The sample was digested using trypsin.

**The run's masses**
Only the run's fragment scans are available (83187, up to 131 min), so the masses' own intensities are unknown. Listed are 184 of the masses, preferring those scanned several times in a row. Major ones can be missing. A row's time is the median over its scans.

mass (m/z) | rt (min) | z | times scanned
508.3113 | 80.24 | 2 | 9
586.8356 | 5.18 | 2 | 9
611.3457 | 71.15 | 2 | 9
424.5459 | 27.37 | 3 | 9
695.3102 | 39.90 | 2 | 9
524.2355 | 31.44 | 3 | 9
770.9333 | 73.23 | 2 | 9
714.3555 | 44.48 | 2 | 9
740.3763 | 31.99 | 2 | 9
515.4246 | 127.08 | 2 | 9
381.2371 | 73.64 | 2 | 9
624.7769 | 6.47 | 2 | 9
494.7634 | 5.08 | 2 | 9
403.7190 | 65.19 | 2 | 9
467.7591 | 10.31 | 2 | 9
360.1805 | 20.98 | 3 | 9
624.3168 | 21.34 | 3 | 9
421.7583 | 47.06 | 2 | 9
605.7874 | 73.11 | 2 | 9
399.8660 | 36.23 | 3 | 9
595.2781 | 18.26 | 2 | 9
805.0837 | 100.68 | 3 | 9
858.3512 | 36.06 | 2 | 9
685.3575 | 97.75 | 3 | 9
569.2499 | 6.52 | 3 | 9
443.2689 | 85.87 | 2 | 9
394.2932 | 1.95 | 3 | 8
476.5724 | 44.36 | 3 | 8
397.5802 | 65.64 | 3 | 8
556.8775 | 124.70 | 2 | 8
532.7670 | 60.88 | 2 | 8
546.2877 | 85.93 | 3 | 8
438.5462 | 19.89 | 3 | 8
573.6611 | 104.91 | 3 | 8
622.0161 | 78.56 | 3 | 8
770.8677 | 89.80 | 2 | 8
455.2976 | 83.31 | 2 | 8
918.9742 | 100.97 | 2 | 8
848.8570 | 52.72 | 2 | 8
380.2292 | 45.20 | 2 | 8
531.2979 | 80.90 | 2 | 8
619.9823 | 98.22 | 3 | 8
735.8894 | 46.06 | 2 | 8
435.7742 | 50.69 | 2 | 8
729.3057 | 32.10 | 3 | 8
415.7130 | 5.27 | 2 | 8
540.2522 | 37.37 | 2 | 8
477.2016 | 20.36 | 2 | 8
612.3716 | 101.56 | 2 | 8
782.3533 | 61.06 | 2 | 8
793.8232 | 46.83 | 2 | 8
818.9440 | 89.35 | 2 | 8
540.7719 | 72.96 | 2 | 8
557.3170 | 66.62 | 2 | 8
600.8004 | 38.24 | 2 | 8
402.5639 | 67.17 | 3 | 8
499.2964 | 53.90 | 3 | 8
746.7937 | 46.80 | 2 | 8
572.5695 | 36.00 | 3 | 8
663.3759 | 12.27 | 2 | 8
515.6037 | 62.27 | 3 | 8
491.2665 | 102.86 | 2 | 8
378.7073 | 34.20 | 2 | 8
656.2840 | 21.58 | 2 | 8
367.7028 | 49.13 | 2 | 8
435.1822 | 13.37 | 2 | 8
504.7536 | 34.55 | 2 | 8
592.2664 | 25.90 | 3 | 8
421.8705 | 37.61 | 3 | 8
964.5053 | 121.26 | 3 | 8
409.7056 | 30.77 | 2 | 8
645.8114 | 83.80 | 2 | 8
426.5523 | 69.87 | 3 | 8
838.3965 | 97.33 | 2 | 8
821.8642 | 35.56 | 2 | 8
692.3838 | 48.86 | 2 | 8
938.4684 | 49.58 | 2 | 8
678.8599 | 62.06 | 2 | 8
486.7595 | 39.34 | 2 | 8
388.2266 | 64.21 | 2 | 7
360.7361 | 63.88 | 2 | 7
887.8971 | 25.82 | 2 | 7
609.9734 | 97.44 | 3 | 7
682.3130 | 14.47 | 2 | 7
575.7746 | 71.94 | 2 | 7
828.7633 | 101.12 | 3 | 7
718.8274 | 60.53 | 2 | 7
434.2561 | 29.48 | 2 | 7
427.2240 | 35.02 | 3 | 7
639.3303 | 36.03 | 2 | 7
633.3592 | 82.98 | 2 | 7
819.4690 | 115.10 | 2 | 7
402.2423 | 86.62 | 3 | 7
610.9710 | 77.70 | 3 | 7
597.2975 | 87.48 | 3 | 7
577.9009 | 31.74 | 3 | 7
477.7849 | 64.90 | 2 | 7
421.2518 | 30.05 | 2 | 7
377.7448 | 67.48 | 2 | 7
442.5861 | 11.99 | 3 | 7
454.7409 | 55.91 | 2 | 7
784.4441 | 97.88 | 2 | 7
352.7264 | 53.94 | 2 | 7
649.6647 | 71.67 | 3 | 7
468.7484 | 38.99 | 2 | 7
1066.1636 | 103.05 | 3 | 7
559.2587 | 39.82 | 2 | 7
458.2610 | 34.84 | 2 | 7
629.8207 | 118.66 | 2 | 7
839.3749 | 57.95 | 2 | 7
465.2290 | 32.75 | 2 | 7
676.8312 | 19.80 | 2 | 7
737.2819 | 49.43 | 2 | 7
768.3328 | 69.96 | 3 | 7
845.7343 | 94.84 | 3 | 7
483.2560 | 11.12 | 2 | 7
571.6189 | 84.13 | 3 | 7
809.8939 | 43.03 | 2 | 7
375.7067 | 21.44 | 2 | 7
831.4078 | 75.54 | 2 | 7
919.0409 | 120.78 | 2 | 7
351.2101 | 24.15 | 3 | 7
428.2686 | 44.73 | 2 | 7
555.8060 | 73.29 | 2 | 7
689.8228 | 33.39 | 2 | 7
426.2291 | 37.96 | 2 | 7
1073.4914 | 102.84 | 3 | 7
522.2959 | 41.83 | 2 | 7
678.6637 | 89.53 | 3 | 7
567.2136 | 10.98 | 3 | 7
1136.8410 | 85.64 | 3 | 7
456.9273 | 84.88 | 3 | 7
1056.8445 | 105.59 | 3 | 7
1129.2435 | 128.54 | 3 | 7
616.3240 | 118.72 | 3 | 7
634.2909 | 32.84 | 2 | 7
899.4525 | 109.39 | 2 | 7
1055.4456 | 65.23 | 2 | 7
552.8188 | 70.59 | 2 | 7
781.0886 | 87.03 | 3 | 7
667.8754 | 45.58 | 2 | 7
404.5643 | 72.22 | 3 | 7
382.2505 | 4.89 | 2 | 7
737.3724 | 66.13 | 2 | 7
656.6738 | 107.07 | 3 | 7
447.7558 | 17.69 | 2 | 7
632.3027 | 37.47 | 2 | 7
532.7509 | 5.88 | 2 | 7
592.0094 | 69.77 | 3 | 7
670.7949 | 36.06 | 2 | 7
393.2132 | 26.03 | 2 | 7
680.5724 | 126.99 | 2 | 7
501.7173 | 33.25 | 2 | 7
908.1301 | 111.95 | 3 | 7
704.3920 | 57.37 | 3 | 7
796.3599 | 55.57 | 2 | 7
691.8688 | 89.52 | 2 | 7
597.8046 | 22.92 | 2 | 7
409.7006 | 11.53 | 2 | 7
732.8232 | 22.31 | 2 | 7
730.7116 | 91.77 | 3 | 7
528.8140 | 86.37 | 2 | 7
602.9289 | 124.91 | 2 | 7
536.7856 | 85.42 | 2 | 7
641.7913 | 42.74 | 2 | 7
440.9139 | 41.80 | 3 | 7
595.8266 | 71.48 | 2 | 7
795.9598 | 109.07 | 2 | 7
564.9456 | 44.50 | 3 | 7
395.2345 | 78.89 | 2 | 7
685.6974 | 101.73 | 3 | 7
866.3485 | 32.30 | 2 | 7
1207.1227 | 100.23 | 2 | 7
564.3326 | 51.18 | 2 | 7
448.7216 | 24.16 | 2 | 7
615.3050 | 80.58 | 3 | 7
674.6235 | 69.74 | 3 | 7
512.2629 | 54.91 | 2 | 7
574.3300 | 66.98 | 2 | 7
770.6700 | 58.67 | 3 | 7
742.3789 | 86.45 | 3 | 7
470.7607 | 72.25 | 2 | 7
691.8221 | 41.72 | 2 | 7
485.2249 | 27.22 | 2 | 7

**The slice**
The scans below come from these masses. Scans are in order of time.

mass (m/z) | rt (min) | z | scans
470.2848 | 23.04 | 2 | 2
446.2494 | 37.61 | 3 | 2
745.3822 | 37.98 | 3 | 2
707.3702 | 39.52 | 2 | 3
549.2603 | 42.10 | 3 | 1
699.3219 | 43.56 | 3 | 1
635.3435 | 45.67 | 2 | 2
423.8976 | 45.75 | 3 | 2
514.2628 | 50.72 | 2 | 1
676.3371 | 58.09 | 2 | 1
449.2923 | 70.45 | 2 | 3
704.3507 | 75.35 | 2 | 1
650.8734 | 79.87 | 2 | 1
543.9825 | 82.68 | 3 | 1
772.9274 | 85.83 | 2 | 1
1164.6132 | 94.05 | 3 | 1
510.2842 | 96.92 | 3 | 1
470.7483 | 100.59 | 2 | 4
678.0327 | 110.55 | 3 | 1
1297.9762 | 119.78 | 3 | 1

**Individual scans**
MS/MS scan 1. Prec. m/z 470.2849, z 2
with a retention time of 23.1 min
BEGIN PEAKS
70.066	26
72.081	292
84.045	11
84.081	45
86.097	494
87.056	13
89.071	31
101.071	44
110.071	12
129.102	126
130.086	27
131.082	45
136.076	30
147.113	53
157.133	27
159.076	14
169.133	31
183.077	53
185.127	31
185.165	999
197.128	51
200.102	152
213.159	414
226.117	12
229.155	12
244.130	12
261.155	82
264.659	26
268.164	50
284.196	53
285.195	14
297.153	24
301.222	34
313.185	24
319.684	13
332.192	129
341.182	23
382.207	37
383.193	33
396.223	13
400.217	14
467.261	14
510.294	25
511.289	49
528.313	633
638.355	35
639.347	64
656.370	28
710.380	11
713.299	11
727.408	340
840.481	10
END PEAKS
Suggested sequence: VIAQPVANK
Reliability: 99%
Fragment annotation:
147.113 → y1
261.155 → y2
332.192 → y3
528.313 → y5
264.659 → y5^2+
656.370 → y6
727.408 → y7
213.159 → b2
284.196 → b3
129.102 → y1-H2O
130.086 → y1-NH3
244.130 → y2-NH3
511.289 → y5-NH3
639.347 → y6-NH3
710.380 → y7-NH3
185.165 → a2
157.133 → internal-IA-CO
169.133 → internal-PV-CO
185.127 → internal-IA
197.128 → internal-PV
200.102 → internal-AQ
226.117 → internal-QP
268.164 → internal-PVA
297.153 → internal-AQP
313.185 → internal-IAQ
382.207 → internal-PVAN
396.223 → internal-AQPV
70.066 → P immonium
72.081 → V immonium
84.045 → Q-NH3 immonium
84.081 → K-NH3 immonium
86.097 → L/I immonium
87.056 → N immonium
101.071 → Q immonium

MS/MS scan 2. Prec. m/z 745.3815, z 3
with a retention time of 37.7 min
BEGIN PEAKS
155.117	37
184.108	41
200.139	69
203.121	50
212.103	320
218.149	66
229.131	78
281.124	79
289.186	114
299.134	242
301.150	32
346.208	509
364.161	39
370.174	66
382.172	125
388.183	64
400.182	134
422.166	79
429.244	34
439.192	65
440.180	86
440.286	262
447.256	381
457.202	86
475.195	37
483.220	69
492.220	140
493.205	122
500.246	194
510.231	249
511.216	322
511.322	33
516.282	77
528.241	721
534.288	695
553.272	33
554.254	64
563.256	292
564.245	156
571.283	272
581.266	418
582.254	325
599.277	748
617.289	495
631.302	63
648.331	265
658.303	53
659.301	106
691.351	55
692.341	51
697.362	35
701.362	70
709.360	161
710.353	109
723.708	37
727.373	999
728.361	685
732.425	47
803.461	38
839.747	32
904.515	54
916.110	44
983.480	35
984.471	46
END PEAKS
Suggested sequence: NLQM(ox)RVEAENGATAGKTDLAK with an M+1 precursor
Reliability: 55%
Fragment annotation:
218.149 → y2
732.425 → y7
803.461 → y8
904.515 → y9
200.139 → a2
723.708 → parent-CH4SO^3+

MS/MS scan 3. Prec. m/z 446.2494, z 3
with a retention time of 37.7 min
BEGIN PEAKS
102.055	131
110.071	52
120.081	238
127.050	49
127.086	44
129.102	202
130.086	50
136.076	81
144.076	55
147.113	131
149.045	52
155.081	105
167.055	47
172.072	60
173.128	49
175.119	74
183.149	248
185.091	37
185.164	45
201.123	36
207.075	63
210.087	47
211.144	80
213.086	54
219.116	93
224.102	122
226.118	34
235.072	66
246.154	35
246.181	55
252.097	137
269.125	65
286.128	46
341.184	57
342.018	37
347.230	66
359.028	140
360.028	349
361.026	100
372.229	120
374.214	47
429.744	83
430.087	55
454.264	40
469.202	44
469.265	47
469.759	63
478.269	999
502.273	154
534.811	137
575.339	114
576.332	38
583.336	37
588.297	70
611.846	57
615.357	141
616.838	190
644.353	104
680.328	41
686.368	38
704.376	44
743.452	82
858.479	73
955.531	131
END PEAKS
Suggested sequence: NGPLPDKLQQAR
Reliability: 99%
Fragment annotation:
175.119 → y1
246.154 → y2
374.214 → y3
502.273 → y4
615.357 → y5
743.452 → y6
372.229 → y6^2+
858.479 → y7
429.744 → y7^2+
955.531 → y8
478.269 → y8^2+
534.811 → y9^2+
583.336 → y10^2+
611.846 → y11^2+
172.072 → b2
269.125 → b3
469.265 → y8-H2O^2+
469.759 → y8-NH3^2+
252.097 → b3-NH3
704.376 → b7-H2O
144.076 → a2
127.086 → internal-GP-CO
155.081 → internal-GP
183.149 → internal-PL-CO
185.091 → internal-PD-CO
211.144 → internal-PL
213.086 → internal-PD
341.184 → internal-PDK
454.264 → internal-LPDK

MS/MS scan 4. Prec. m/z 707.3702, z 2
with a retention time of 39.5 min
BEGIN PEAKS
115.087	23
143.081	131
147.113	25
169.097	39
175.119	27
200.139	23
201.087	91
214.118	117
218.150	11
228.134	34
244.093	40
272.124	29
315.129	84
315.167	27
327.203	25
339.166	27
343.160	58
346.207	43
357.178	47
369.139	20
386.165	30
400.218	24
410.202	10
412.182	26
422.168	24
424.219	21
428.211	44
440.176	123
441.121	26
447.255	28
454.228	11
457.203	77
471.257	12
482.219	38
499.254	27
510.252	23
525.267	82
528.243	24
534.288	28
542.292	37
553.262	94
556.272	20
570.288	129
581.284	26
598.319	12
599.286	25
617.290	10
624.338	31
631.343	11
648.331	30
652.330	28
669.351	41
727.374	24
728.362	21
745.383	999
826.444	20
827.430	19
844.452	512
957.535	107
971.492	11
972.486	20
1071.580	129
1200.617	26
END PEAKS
Suggested sequence: AAQDALVDRETPK
Reliability: 90%
Fragment annotation:
147.113 → y1
745.383 → y6
844.452 → y7
957.535 → y8
143.081 → b2
386.165 → b4
457.203 → b5
570.288 → b6
669.351 → b7
327.203 → y3-H2O
727.374 → y6-H2O
728.362 → y6-NH3
826.444 → y7-H2O
827.430 → y7-NH3
369.139 → b4-NH3
440.176 → b5-NH3
553.262 → b6-NH3
652.330 → b7-NH3
115.087 → a2
542.292 → a6
244.093 → internal-QD
315.129 → internal-AQD
428.211 → internal-QDAL

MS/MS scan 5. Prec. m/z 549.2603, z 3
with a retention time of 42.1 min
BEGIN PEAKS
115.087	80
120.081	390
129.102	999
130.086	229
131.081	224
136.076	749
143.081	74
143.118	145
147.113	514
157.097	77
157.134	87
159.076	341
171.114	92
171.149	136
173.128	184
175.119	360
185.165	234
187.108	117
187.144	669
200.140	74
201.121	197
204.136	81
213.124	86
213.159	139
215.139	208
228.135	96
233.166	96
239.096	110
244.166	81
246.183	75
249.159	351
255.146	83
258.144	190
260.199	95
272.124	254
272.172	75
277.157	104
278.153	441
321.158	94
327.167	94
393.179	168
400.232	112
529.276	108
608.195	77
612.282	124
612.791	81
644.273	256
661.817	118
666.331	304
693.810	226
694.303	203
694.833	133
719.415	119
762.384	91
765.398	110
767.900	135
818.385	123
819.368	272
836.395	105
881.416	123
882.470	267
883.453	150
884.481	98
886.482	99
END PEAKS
Suggested sequence: SAVVDEMM(ox)VHEGPAR with an M+2 precursor
Reliability: 60%
Alternative assignments: SAVVDEM(ox)MVHEGPAR with an M+2 precursor (40%)
Fragment annotation, taking the likeliest candidate:
175.119 → y1
400.232 → y4
529.276 → y5
666.331 → y6
765.398 → y7
644.273 → y11^2+
693.810 → y12^2+
159.076 → b2
258.144 → b3
612.282 → y11-CH4SO^2+
131.081 → a2

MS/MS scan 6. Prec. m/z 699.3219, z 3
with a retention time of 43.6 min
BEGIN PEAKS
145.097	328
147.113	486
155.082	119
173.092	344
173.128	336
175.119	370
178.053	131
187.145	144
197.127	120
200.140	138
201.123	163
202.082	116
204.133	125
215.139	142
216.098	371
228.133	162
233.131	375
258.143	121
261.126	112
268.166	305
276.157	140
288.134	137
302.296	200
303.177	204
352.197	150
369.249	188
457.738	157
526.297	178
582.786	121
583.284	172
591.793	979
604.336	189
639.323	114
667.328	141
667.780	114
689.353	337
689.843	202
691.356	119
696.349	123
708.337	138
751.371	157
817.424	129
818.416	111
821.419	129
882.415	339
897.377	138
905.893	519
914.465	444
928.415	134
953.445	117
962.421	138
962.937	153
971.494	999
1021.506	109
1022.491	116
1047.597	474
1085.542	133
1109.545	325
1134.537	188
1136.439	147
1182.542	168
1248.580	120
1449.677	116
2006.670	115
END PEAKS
Suggested sequence: ATISNC(cam)SNNYGPYQHIEK
Reliability: 99%
Fragment annotation:
147.113 → y1
276.157 → y2
526.297 → y4
817.424 → y6
914.465 → y7
457.738 → y7^2+
971.494 → y8
1134.537 → y9
1248.580 → y10
1449.677 → y12
905.893 → y15^2+
962.421 → y16^2+
173.092 → b2
258.143 → y2-H2O
897.377 → y15-NH3^2+
953.445 → y16-H2O^2+
155.082 → b2-H2O
268.166 → b3-H2O
145.097 → a2
639.323 → internal-PYQHI

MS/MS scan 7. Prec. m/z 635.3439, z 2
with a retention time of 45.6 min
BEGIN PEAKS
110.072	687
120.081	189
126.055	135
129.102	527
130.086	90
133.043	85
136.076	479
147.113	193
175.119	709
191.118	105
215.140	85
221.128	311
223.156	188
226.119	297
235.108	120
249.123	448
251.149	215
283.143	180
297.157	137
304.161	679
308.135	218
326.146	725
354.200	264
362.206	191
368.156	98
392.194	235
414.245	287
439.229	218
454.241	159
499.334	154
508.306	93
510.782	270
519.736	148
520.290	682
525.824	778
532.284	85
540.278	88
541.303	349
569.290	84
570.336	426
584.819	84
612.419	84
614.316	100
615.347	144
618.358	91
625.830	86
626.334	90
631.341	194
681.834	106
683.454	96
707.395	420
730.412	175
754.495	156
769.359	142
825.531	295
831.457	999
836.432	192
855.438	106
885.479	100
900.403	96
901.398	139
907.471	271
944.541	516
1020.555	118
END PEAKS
Suggested sequence: TSHITVVLDER
Reliability: 99%
Fragment annotation:
175.119 → y1
304.161 → y2
631.341 → y5
730.412 → y6
831.457 → y7
944.541 → y8
541.303 → y9^2+
584.819 → y10^2+
326.146 → b3
439.229 → b4
540.278 → b5
614.316 → y5-NH3
308.135 → b3-H2O
626.334 → parent-H2O^2+
110.072 → H immonium

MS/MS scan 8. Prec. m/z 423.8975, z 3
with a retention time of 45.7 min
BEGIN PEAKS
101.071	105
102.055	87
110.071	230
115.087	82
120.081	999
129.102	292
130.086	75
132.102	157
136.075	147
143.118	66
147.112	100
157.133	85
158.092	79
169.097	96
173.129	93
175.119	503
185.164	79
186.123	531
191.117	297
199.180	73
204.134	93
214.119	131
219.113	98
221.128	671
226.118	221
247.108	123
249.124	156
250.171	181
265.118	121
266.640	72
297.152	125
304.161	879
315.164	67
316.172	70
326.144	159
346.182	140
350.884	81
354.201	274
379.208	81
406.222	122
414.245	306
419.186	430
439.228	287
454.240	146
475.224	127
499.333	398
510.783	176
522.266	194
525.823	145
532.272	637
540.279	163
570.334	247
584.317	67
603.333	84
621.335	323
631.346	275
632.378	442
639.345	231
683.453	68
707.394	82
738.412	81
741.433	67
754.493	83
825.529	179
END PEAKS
Same neutral mass as scan 7, in a different charge state and at about the same time. The peaks in common include that scan's b3, b4, b5, y1, y2 and y5.
Suggested sequence: TSHITVVLDER
Reliability: 99%
Fragment annotation:
175.119 → y1
304.161 → y2
419.186 → y3
532.272 → y4
266.640 → y4^2+
631.346 → y5
316.172 → y5^2+
326.144 → b3
439.228 → b4
540.279 → b5
639.345 → b6
738.412 → b7
158.092 → y1-NH3
522.266 → b5-H2O
621.335 → b6-H2O
102.055 → E immonium
110.071 → H immonium

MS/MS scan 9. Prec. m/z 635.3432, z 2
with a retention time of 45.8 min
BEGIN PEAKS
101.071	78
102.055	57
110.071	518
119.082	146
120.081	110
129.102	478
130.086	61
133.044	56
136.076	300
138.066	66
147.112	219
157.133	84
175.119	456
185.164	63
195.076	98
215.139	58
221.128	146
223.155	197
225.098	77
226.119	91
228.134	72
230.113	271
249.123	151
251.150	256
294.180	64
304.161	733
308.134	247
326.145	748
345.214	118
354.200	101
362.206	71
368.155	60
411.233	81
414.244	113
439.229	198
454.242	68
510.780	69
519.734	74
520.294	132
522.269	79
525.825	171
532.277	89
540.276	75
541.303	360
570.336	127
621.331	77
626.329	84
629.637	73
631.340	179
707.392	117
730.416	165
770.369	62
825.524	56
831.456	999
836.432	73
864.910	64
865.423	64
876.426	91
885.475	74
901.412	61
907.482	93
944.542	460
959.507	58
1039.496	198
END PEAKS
Same neutral mass as scan 8, in a different charge state and at about the same time. Recurring here: scan 8's b3, b4, b5, y1, y2, y4 and y5.
Suggested sequence: TSHITVVLDER
Reliability: 99%
Fragment annotation:
175.119 → y1
304.161 → y2
532.277 → y4
631.340 → y5
730.416 → y6
831.456 → y7
944.542 → y8
541.303 → y9^2+
326.145 → b3
439.229 → b4
540.276 → b5
308.134 → b3-H2O
522.269 → b5-H2O
621.331 → b6-H2O
411.233 → a4
215.139 → internal-IT
223.155 → internal-HI-CO
225.098 → internal-SH
251.150 → internal-HI
102.055 → E immonium
110.071 → H immonium

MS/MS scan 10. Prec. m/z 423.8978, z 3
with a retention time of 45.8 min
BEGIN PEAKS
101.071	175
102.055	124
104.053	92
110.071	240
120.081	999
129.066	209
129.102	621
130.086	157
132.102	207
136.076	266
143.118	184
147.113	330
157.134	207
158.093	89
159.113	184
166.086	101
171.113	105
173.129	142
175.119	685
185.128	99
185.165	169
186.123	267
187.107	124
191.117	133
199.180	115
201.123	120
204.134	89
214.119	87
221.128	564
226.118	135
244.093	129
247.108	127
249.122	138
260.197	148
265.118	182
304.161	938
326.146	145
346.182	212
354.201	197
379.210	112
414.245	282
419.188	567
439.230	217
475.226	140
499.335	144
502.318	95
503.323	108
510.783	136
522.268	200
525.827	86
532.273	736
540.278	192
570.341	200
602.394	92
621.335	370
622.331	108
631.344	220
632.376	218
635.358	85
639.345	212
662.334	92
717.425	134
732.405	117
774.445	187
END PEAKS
Same neutral mass as scan 9, in a different charge state and at about the same time. The peaks in common include scan 9's b3, b4, b5, y1, y2, y4 and y5.
Suggested sequence: TSHITVVLDER
Reliability: 99%
Fragment annotation:
175.119 → y1
304.161 → y2
419.188 → y3
532.273 → y4
631.344 → y5
326.146 → b3
439.230 → b4
540.278 → b5
639.345 → b6
158.093 → y1-NH3
522.268 → b5-H2O
621.335 → b6-H2O
102.055 → E immonium
110.071 → H immonium

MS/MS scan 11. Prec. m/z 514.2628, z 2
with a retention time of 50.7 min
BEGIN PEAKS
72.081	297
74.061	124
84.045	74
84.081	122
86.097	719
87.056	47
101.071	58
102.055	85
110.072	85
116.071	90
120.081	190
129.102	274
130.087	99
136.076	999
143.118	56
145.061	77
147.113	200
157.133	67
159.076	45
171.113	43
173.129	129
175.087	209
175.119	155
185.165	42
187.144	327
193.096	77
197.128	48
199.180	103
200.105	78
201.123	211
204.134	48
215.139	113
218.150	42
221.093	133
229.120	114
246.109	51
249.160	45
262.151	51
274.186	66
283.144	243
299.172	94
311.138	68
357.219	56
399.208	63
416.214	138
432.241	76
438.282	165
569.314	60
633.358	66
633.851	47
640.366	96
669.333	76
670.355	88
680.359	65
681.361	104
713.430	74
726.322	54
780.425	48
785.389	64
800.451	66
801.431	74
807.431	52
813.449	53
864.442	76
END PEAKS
Suggested sequence: YGSAEM(ox)LLK
Reliability: 90%
Fragment annotation:
147.113 → y1
807.431 → y7
864.442 → y8
221.093 → b2
129.102 → y1-H2O
130.087 → y1-NH3
800.451 → y8-CH4SO
193.096 → a2
84.045 → E-H2O immonium
84.081 → K-NH3 immonium
86.097 → L/I immonium
102.055 → E immonium
136.076 → Y immonium

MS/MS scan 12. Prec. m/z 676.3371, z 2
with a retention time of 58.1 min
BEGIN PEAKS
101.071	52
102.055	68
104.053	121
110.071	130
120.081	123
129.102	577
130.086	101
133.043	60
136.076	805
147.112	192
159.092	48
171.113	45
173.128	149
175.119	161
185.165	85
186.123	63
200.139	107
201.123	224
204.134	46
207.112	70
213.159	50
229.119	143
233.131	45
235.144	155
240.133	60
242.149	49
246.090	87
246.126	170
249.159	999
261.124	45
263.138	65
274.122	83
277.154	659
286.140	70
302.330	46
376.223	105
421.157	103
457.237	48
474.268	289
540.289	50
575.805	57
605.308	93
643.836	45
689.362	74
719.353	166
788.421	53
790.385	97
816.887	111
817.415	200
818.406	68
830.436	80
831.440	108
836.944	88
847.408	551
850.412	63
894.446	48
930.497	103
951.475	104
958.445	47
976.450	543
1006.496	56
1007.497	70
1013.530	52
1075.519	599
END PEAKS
Suggested sequence: YIVEGANMPTTR
Reliability: 99%
Fragment annotation:
175.119 → y1
474.268 → y4
605.308 → y5
719.353 → y6
790.385 → y7
847.408 → y8
976.450 → y9
1075.519 → y10
277.154 → b2
376.223 → b3
457.237 → y4-NH3
249.159 → a2
185.165 → internal-IV-CO
201.123 → internal-VE-CO
213.159 → internal-IV
229.119 → internal-VE
246.090 → internal-NM
286.140 → internal-VEG
102.055 → E immonium
104.053 → M immonium
136.076 → Y immonium

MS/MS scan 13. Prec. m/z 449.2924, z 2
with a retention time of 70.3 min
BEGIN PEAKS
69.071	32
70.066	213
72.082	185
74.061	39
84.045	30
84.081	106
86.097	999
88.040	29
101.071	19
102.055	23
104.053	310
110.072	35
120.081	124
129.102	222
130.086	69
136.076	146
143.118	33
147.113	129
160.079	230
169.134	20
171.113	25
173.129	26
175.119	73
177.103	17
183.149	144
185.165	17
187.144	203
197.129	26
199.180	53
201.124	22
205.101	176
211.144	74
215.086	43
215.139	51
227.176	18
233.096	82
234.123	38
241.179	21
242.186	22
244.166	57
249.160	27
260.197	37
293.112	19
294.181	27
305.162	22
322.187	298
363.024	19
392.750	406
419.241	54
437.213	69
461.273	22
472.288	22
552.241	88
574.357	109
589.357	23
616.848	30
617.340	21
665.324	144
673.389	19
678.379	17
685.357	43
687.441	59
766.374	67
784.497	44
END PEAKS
Suggested sequence: IPIINSIK
Reliability: 95%
Fragment annotation:
147.113 → y1
260.197 → y2
461.273 → y4
574.357 → y5
687.441 → y6
784.497 → y7
392.750 → y7^2+
211.144 → b2
129.102 → y1-H2O
130.086 → y1-NH3
242.186 → y2-H2O
183.149 → a2
70.066 → P immonium
84.081 → K-NH3 immonium
86.097 → L/I immonium

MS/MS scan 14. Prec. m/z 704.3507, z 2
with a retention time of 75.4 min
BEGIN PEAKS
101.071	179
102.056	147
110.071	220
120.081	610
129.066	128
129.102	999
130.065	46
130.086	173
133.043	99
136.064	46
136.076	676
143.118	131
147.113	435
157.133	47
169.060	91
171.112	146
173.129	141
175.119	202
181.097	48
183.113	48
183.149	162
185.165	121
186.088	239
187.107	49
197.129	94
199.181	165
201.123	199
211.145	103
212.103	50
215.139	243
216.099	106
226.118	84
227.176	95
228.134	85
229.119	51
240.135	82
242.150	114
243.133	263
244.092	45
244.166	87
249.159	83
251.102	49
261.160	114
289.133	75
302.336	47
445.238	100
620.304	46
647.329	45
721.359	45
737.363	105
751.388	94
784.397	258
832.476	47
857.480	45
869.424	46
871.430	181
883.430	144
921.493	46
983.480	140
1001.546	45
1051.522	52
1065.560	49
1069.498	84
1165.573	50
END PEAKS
Suggested sequence: LEFFSPGANPSNK
Reliability: 80%
Fragment annotation:
147.113 → y1
261.160 → y2
445.238 → y4
784.397 → y8
871.430 → y9
1165.573 → y11
243.133 → b2
721.359 → b6
129.102 → y1-H2O
130.086 → y1-NH3
215.139 → a2
226.118 → internal-PGA
102.056 → E immonium
120.081 → F immonium

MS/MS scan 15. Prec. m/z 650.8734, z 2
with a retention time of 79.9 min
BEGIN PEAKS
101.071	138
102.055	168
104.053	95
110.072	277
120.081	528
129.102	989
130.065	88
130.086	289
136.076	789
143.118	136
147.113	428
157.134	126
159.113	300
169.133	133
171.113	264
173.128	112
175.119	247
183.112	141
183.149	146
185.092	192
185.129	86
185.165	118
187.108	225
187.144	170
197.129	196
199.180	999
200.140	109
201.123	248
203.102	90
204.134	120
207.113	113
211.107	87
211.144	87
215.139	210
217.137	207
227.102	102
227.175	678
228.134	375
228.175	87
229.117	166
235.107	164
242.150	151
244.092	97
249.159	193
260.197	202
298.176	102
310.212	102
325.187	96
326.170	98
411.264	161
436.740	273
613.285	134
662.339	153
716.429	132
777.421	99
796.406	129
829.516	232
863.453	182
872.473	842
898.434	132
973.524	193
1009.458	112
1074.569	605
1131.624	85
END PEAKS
Suggested sequence: ILTTPISAEDLK
Reliability: 99%
Fragment annotation:
147.113 → y1
260.197 → y2
662.339 → y6
872.473 → y8
436.740 → y8^2+
973.524 → y9
1074.569 → y10
227.175 → b2
129.102 → y1-H2O
130.086 → y1-NH3
310.212 → b3-H2O
411.264 → b4-H2O
199.180 → a2
298.176 → internal-PIS
613.285 → internal-PISAED
102.055 → E immonium

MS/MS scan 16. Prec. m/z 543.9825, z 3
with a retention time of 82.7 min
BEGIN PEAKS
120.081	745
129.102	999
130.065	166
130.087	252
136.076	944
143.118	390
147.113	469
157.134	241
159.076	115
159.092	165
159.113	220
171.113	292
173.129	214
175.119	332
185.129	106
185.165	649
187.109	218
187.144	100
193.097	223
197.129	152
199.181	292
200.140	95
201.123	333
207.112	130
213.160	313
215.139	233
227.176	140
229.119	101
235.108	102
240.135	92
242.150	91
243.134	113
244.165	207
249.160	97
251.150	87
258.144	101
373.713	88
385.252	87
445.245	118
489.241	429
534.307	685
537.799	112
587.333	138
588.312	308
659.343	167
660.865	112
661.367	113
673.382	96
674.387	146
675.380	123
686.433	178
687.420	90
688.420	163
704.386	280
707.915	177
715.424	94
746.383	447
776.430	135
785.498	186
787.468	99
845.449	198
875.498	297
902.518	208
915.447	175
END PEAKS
Suggested sequence: KIPSFIVVSAVGQER
Reliability: 99%
Fragment annotation:
175.119 → y1
489.241 → y4
588.312 → y5
659.343 → y6
746.383 → y7
845.449 → y8
686.433 → b6
785.498 → b7
120.081 → F immonium

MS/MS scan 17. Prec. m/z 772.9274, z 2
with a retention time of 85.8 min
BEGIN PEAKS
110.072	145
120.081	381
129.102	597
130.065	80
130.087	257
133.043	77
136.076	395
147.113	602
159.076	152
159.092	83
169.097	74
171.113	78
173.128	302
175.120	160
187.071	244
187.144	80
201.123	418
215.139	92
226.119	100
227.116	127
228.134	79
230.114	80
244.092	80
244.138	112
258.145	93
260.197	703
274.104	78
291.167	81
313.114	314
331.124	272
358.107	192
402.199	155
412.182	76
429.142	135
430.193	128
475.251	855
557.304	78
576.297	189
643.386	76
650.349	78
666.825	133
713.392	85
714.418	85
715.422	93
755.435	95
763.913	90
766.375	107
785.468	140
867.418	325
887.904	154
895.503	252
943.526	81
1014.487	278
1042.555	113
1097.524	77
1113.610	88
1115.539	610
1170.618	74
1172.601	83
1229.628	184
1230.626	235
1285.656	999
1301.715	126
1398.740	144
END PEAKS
Suggested sequence: SRPQLLAEFAGDIK
Reliability: 99%
Fragment annotation:
147.113 → y1
260.197 → y2
650.349 → y6
1301.715 → y12
244.138 → b2
895.503 → b8
1042.555 → b9
1113.610 → b10
557.304 → b10^2+
1170.618 → b11
1285.656 → b12
1398.740 → b13
129.102 → y1-H2O
130.087 → y1-NH3
227.116 → b2-NH3
763.913 → parent-H2O^2+
244.092 → internal-AGD
120.081 → F immonium

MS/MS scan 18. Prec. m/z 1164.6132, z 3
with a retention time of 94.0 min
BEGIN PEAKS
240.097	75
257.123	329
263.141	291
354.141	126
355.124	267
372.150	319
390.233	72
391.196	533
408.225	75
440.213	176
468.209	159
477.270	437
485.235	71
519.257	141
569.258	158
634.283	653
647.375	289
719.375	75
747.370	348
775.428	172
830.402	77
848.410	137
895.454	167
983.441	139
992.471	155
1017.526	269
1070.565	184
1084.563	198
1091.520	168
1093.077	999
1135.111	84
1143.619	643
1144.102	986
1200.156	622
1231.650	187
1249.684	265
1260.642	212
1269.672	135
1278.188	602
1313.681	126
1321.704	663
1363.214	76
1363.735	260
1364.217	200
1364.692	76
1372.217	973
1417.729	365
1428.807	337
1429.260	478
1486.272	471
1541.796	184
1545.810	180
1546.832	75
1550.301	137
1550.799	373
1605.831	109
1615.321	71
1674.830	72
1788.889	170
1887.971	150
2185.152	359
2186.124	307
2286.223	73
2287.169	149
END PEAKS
Suggested sequence: not identified

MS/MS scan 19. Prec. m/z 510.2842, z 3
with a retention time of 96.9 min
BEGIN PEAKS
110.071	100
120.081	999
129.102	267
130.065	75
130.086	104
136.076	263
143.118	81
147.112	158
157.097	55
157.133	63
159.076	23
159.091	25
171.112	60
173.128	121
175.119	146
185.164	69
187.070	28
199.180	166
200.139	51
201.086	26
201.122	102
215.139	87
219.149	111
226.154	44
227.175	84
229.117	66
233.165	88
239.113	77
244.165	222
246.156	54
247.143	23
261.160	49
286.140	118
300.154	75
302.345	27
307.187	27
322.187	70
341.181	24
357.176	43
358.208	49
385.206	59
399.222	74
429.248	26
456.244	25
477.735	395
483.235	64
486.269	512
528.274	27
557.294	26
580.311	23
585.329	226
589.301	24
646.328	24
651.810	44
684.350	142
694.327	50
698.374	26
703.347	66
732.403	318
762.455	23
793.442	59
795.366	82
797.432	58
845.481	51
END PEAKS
Suggested sequence: VGEVAEVIFVGANPK
Reliability: 99%
Fragment annotation:
147.112 → y1
244.165 → y2
358.208 → y3
429.248 → y4
486.269 → y5
585.329 → y6
732.403 → y7
845.481 → y8
157.097 → b2
286.140 → b3
385.206 → b4
456.244 → b5
684.350 → b7
797.432 → b8
130.086 → y1-NH3
226.154 → y2-H2O
341.181 → y3-NH3
129.102 → a2
143.118 → internal-VA-CO
159.076 → internal-GE-CO
171.112 → internal-VA
187.070 → internal-GE
201.086 → internal-AE
201.122 → internal-EV-CO
219.149 → internal-FV-CO
229.117 → internal-EV
233.165 → internal-IF-CO
247.143 → internal-FV
261.160 → internal-IF
300.154 → internal-EVA
357.176 → internal-GEVA
399.222 → internal-VAEV
120.081 → F immonium

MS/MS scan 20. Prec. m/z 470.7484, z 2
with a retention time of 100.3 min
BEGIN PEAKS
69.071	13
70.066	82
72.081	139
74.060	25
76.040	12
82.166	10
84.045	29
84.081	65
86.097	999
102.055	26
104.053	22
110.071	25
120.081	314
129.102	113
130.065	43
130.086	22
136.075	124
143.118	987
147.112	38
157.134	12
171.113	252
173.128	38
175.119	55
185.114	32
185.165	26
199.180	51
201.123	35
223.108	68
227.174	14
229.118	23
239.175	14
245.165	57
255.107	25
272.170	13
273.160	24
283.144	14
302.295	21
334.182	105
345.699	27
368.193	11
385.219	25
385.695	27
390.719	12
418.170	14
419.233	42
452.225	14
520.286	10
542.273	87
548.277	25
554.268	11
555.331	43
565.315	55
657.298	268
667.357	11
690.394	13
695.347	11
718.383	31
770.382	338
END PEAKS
Suggested sequence: GLLDRYFG
Reliability: 99%
Fragment annotation:
76.040 → y1
223.108 → y2
542.273 → y4
657.298 → y5
770.382 → y6
385.695 → y6^2+
171.113 → b2
555.331 → b5
718.383 → b6
143.118 → a2
690.394 → a6
199.180 → internal-LL-CO
201.123 → internal-LD-CO
227.174 → internal-LL
229.118 → internal-LD
385.219 → internal-LDR
86.097 → L/I immonium
120.081 → F immonium
136.075 → Y immonium

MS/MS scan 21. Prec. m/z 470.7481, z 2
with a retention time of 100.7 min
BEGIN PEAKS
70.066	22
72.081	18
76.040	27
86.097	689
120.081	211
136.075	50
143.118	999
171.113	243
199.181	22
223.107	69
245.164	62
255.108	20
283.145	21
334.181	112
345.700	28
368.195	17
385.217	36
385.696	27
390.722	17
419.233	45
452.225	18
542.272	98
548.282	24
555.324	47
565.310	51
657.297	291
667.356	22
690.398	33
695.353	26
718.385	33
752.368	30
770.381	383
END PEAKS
Same precursor as scan 20 and at about the same time. Recurring here: scan 20's b5, b6, y1, y2, y4, y5, y6 and y6^2+.
Suggested sequence: GLLDRYFG
Reliability: 99%
Fragment annotation:
76.040 → y1
223.107 → y2
542.272 → y4
657.297 → y5
770.381 → y6
385.696 → y6^2+
171.113 → b2
555.324 → b5
718.385 → b6
752.368 → y6-H2O
143.118 → a2
385.217 → internal-LDR
548.282 → internal-LDRY
86.097 → L/I immonium
120.081 → F immonium
136.075 → Y immonium

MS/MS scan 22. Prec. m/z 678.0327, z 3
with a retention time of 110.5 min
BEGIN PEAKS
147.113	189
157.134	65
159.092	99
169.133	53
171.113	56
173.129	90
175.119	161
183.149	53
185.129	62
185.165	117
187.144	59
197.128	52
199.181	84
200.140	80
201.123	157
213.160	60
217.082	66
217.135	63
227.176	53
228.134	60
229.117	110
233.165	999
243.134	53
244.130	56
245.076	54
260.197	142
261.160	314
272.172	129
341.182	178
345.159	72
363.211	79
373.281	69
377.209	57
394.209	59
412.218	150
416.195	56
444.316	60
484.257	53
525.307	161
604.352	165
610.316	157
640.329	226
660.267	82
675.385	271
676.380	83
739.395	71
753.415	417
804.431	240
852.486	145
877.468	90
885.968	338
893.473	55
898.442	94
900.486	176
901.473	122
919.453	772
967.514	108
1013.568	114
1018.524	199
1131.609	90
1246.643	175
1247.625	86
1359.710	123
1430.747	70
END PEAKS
Suggested sequence: FLPDKAIDLVDEAC(cam)ALIK with an M+1 precursor
Reliability: 99%
Fragment annotation:
147.113 → y1
260.197 → y2
373.281 → y3
187.144 → y3^2+
444.316 → y4
604.352 → y5
675.385 → y6
804.431 → y7
919.453 → y8
1018.524 → y9
1131.609 → y10
1246.643 → y11
1359.710 → y12
1430.747 → y13
885.968 → y16^2+
261.160 → b2
900.486 → b8
1013.568 → b9
394.209 → y7-NH3^2+
877.468 → y16-NH3^2+
233.165 → a2
157.134 → internal-AI-CO
185.129 → internal-AI
185.165 → internal-LV-CO
199.181 → internal-LI-CO
200.140 → internal-KA
201.123 → internal-ID-CO
213.160 → internal-LV
217.082 → internal-DE-CO
227.176 → internal-LI
229.117 → internal-ID
244.130 → internal-DK
245.076 → internal-DE
341.182 → internal-PDK
345.159 → internal-C(cam)AL
412.218 → internal-PDKA
416.195 → internal-AC(cam)AL
525.307 → internal-PDKAI
640.329 → internal-PDKAID

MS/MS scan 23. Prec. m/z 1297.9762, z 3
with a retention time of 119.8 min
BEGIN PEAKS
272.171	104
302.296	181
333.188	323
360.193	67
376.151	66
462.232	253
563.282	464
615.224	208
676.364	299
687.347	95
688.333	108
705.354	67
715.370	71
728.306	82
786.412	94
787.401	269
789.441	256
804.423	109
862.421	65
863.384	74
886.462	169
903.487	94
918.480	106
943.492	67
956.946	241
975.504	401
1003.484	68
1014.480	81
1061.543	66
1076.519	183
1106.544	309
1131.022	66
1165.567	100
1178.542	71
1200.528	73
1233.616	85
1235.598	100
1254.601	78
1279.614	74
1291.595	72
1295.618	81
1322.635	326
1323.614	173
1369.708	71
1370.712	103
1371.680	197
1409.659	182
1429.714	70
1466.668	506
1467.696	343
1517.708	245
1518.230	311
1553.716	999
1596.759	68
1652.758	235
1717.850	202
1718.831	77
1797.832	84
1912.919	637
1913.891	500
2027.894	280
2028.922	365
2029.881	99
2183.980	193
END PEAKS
Suggested sequence: AVSIGNYVVGTGIDTFLGVDPYVSGSSEMGELLTEGTR with an M+1 precursor
Reliability: 99%
Fragment annotation:
333.188 → y3
462.232 → y4
563.282 → y5
676.364 → y6
789.441 → y7
918.480 → y8
975.504 → y9
1106.544 → y10
1235.598 → y11
1322.635 → y12
1409.659 → y13
1466.668 → y14
1553.716 → y15
1652.758 → y16
1912.919 → y18
956.946 → y18^2+
2027.894 → y19
1014.480 → y19^2+
2183.980 → y21
705.354 → b7
804.423 → b8
903.487 → b9
1061.543 → b11
1797.832 → y17-H2O
687.347 → b7-H2O
688.333 → b7-NH3
786.412 → b8-H2O
787.401 → b8-NH3
886.462 → b9-NH3
943.492 → b10-NH3
1429.714 → b15-H2O
360.193 → internal-PYV
376.151 → internal-DPY

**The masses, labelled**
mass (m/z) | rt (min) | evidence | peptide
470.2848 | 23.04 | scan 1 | VIAQPVANK
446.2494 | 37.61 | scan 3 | NGPLPDKLQQAR
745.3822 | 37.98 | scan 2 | NLQM(ox)RVEAENGATAGKTDLAK with an M+1 precursor (uncertain)
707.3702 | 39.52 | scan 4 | AAQDALVDRETPK
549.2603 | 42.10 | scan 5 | SAVVDEMM(ox)VHEGPAR with an M+2 precursor (site uncertain)
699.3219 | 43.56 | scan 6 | ATISNC(cam)SNNYGPYQHIEK
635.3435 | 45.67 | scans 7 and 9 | TSHITVVLDER
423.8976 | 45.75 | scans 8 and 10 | TSHITVVLDER
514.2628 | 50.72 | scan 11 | YGSAEM(ox)LLK
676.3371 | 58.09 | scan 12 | YIVEGANMPTTR
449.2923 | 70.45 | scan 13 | IPIINSIK
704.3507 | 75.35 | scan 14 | LEFFSPGANPSNK (uncertain)
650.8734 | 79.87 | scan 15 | ILTTPISAEDLK
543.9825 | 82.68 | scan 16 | KIPSFIVVSAVGQER
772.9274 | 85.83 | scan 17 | SRPQLLAEFAGDIK
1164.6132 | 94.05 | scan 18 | unknown
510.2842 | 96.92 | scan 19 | VGEVAEVIFVGANPK
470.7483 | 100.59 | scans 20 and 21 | GLLDRYFG
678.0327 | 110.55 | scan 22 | FLPDKAIDLVDEAC(cam)ALIK with an M+1 precursor
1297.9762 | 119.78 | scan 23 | AVSIGNYVVGTGIDTFLGVDPYVSGSSEMGELLTEGTR with an M+1 precursor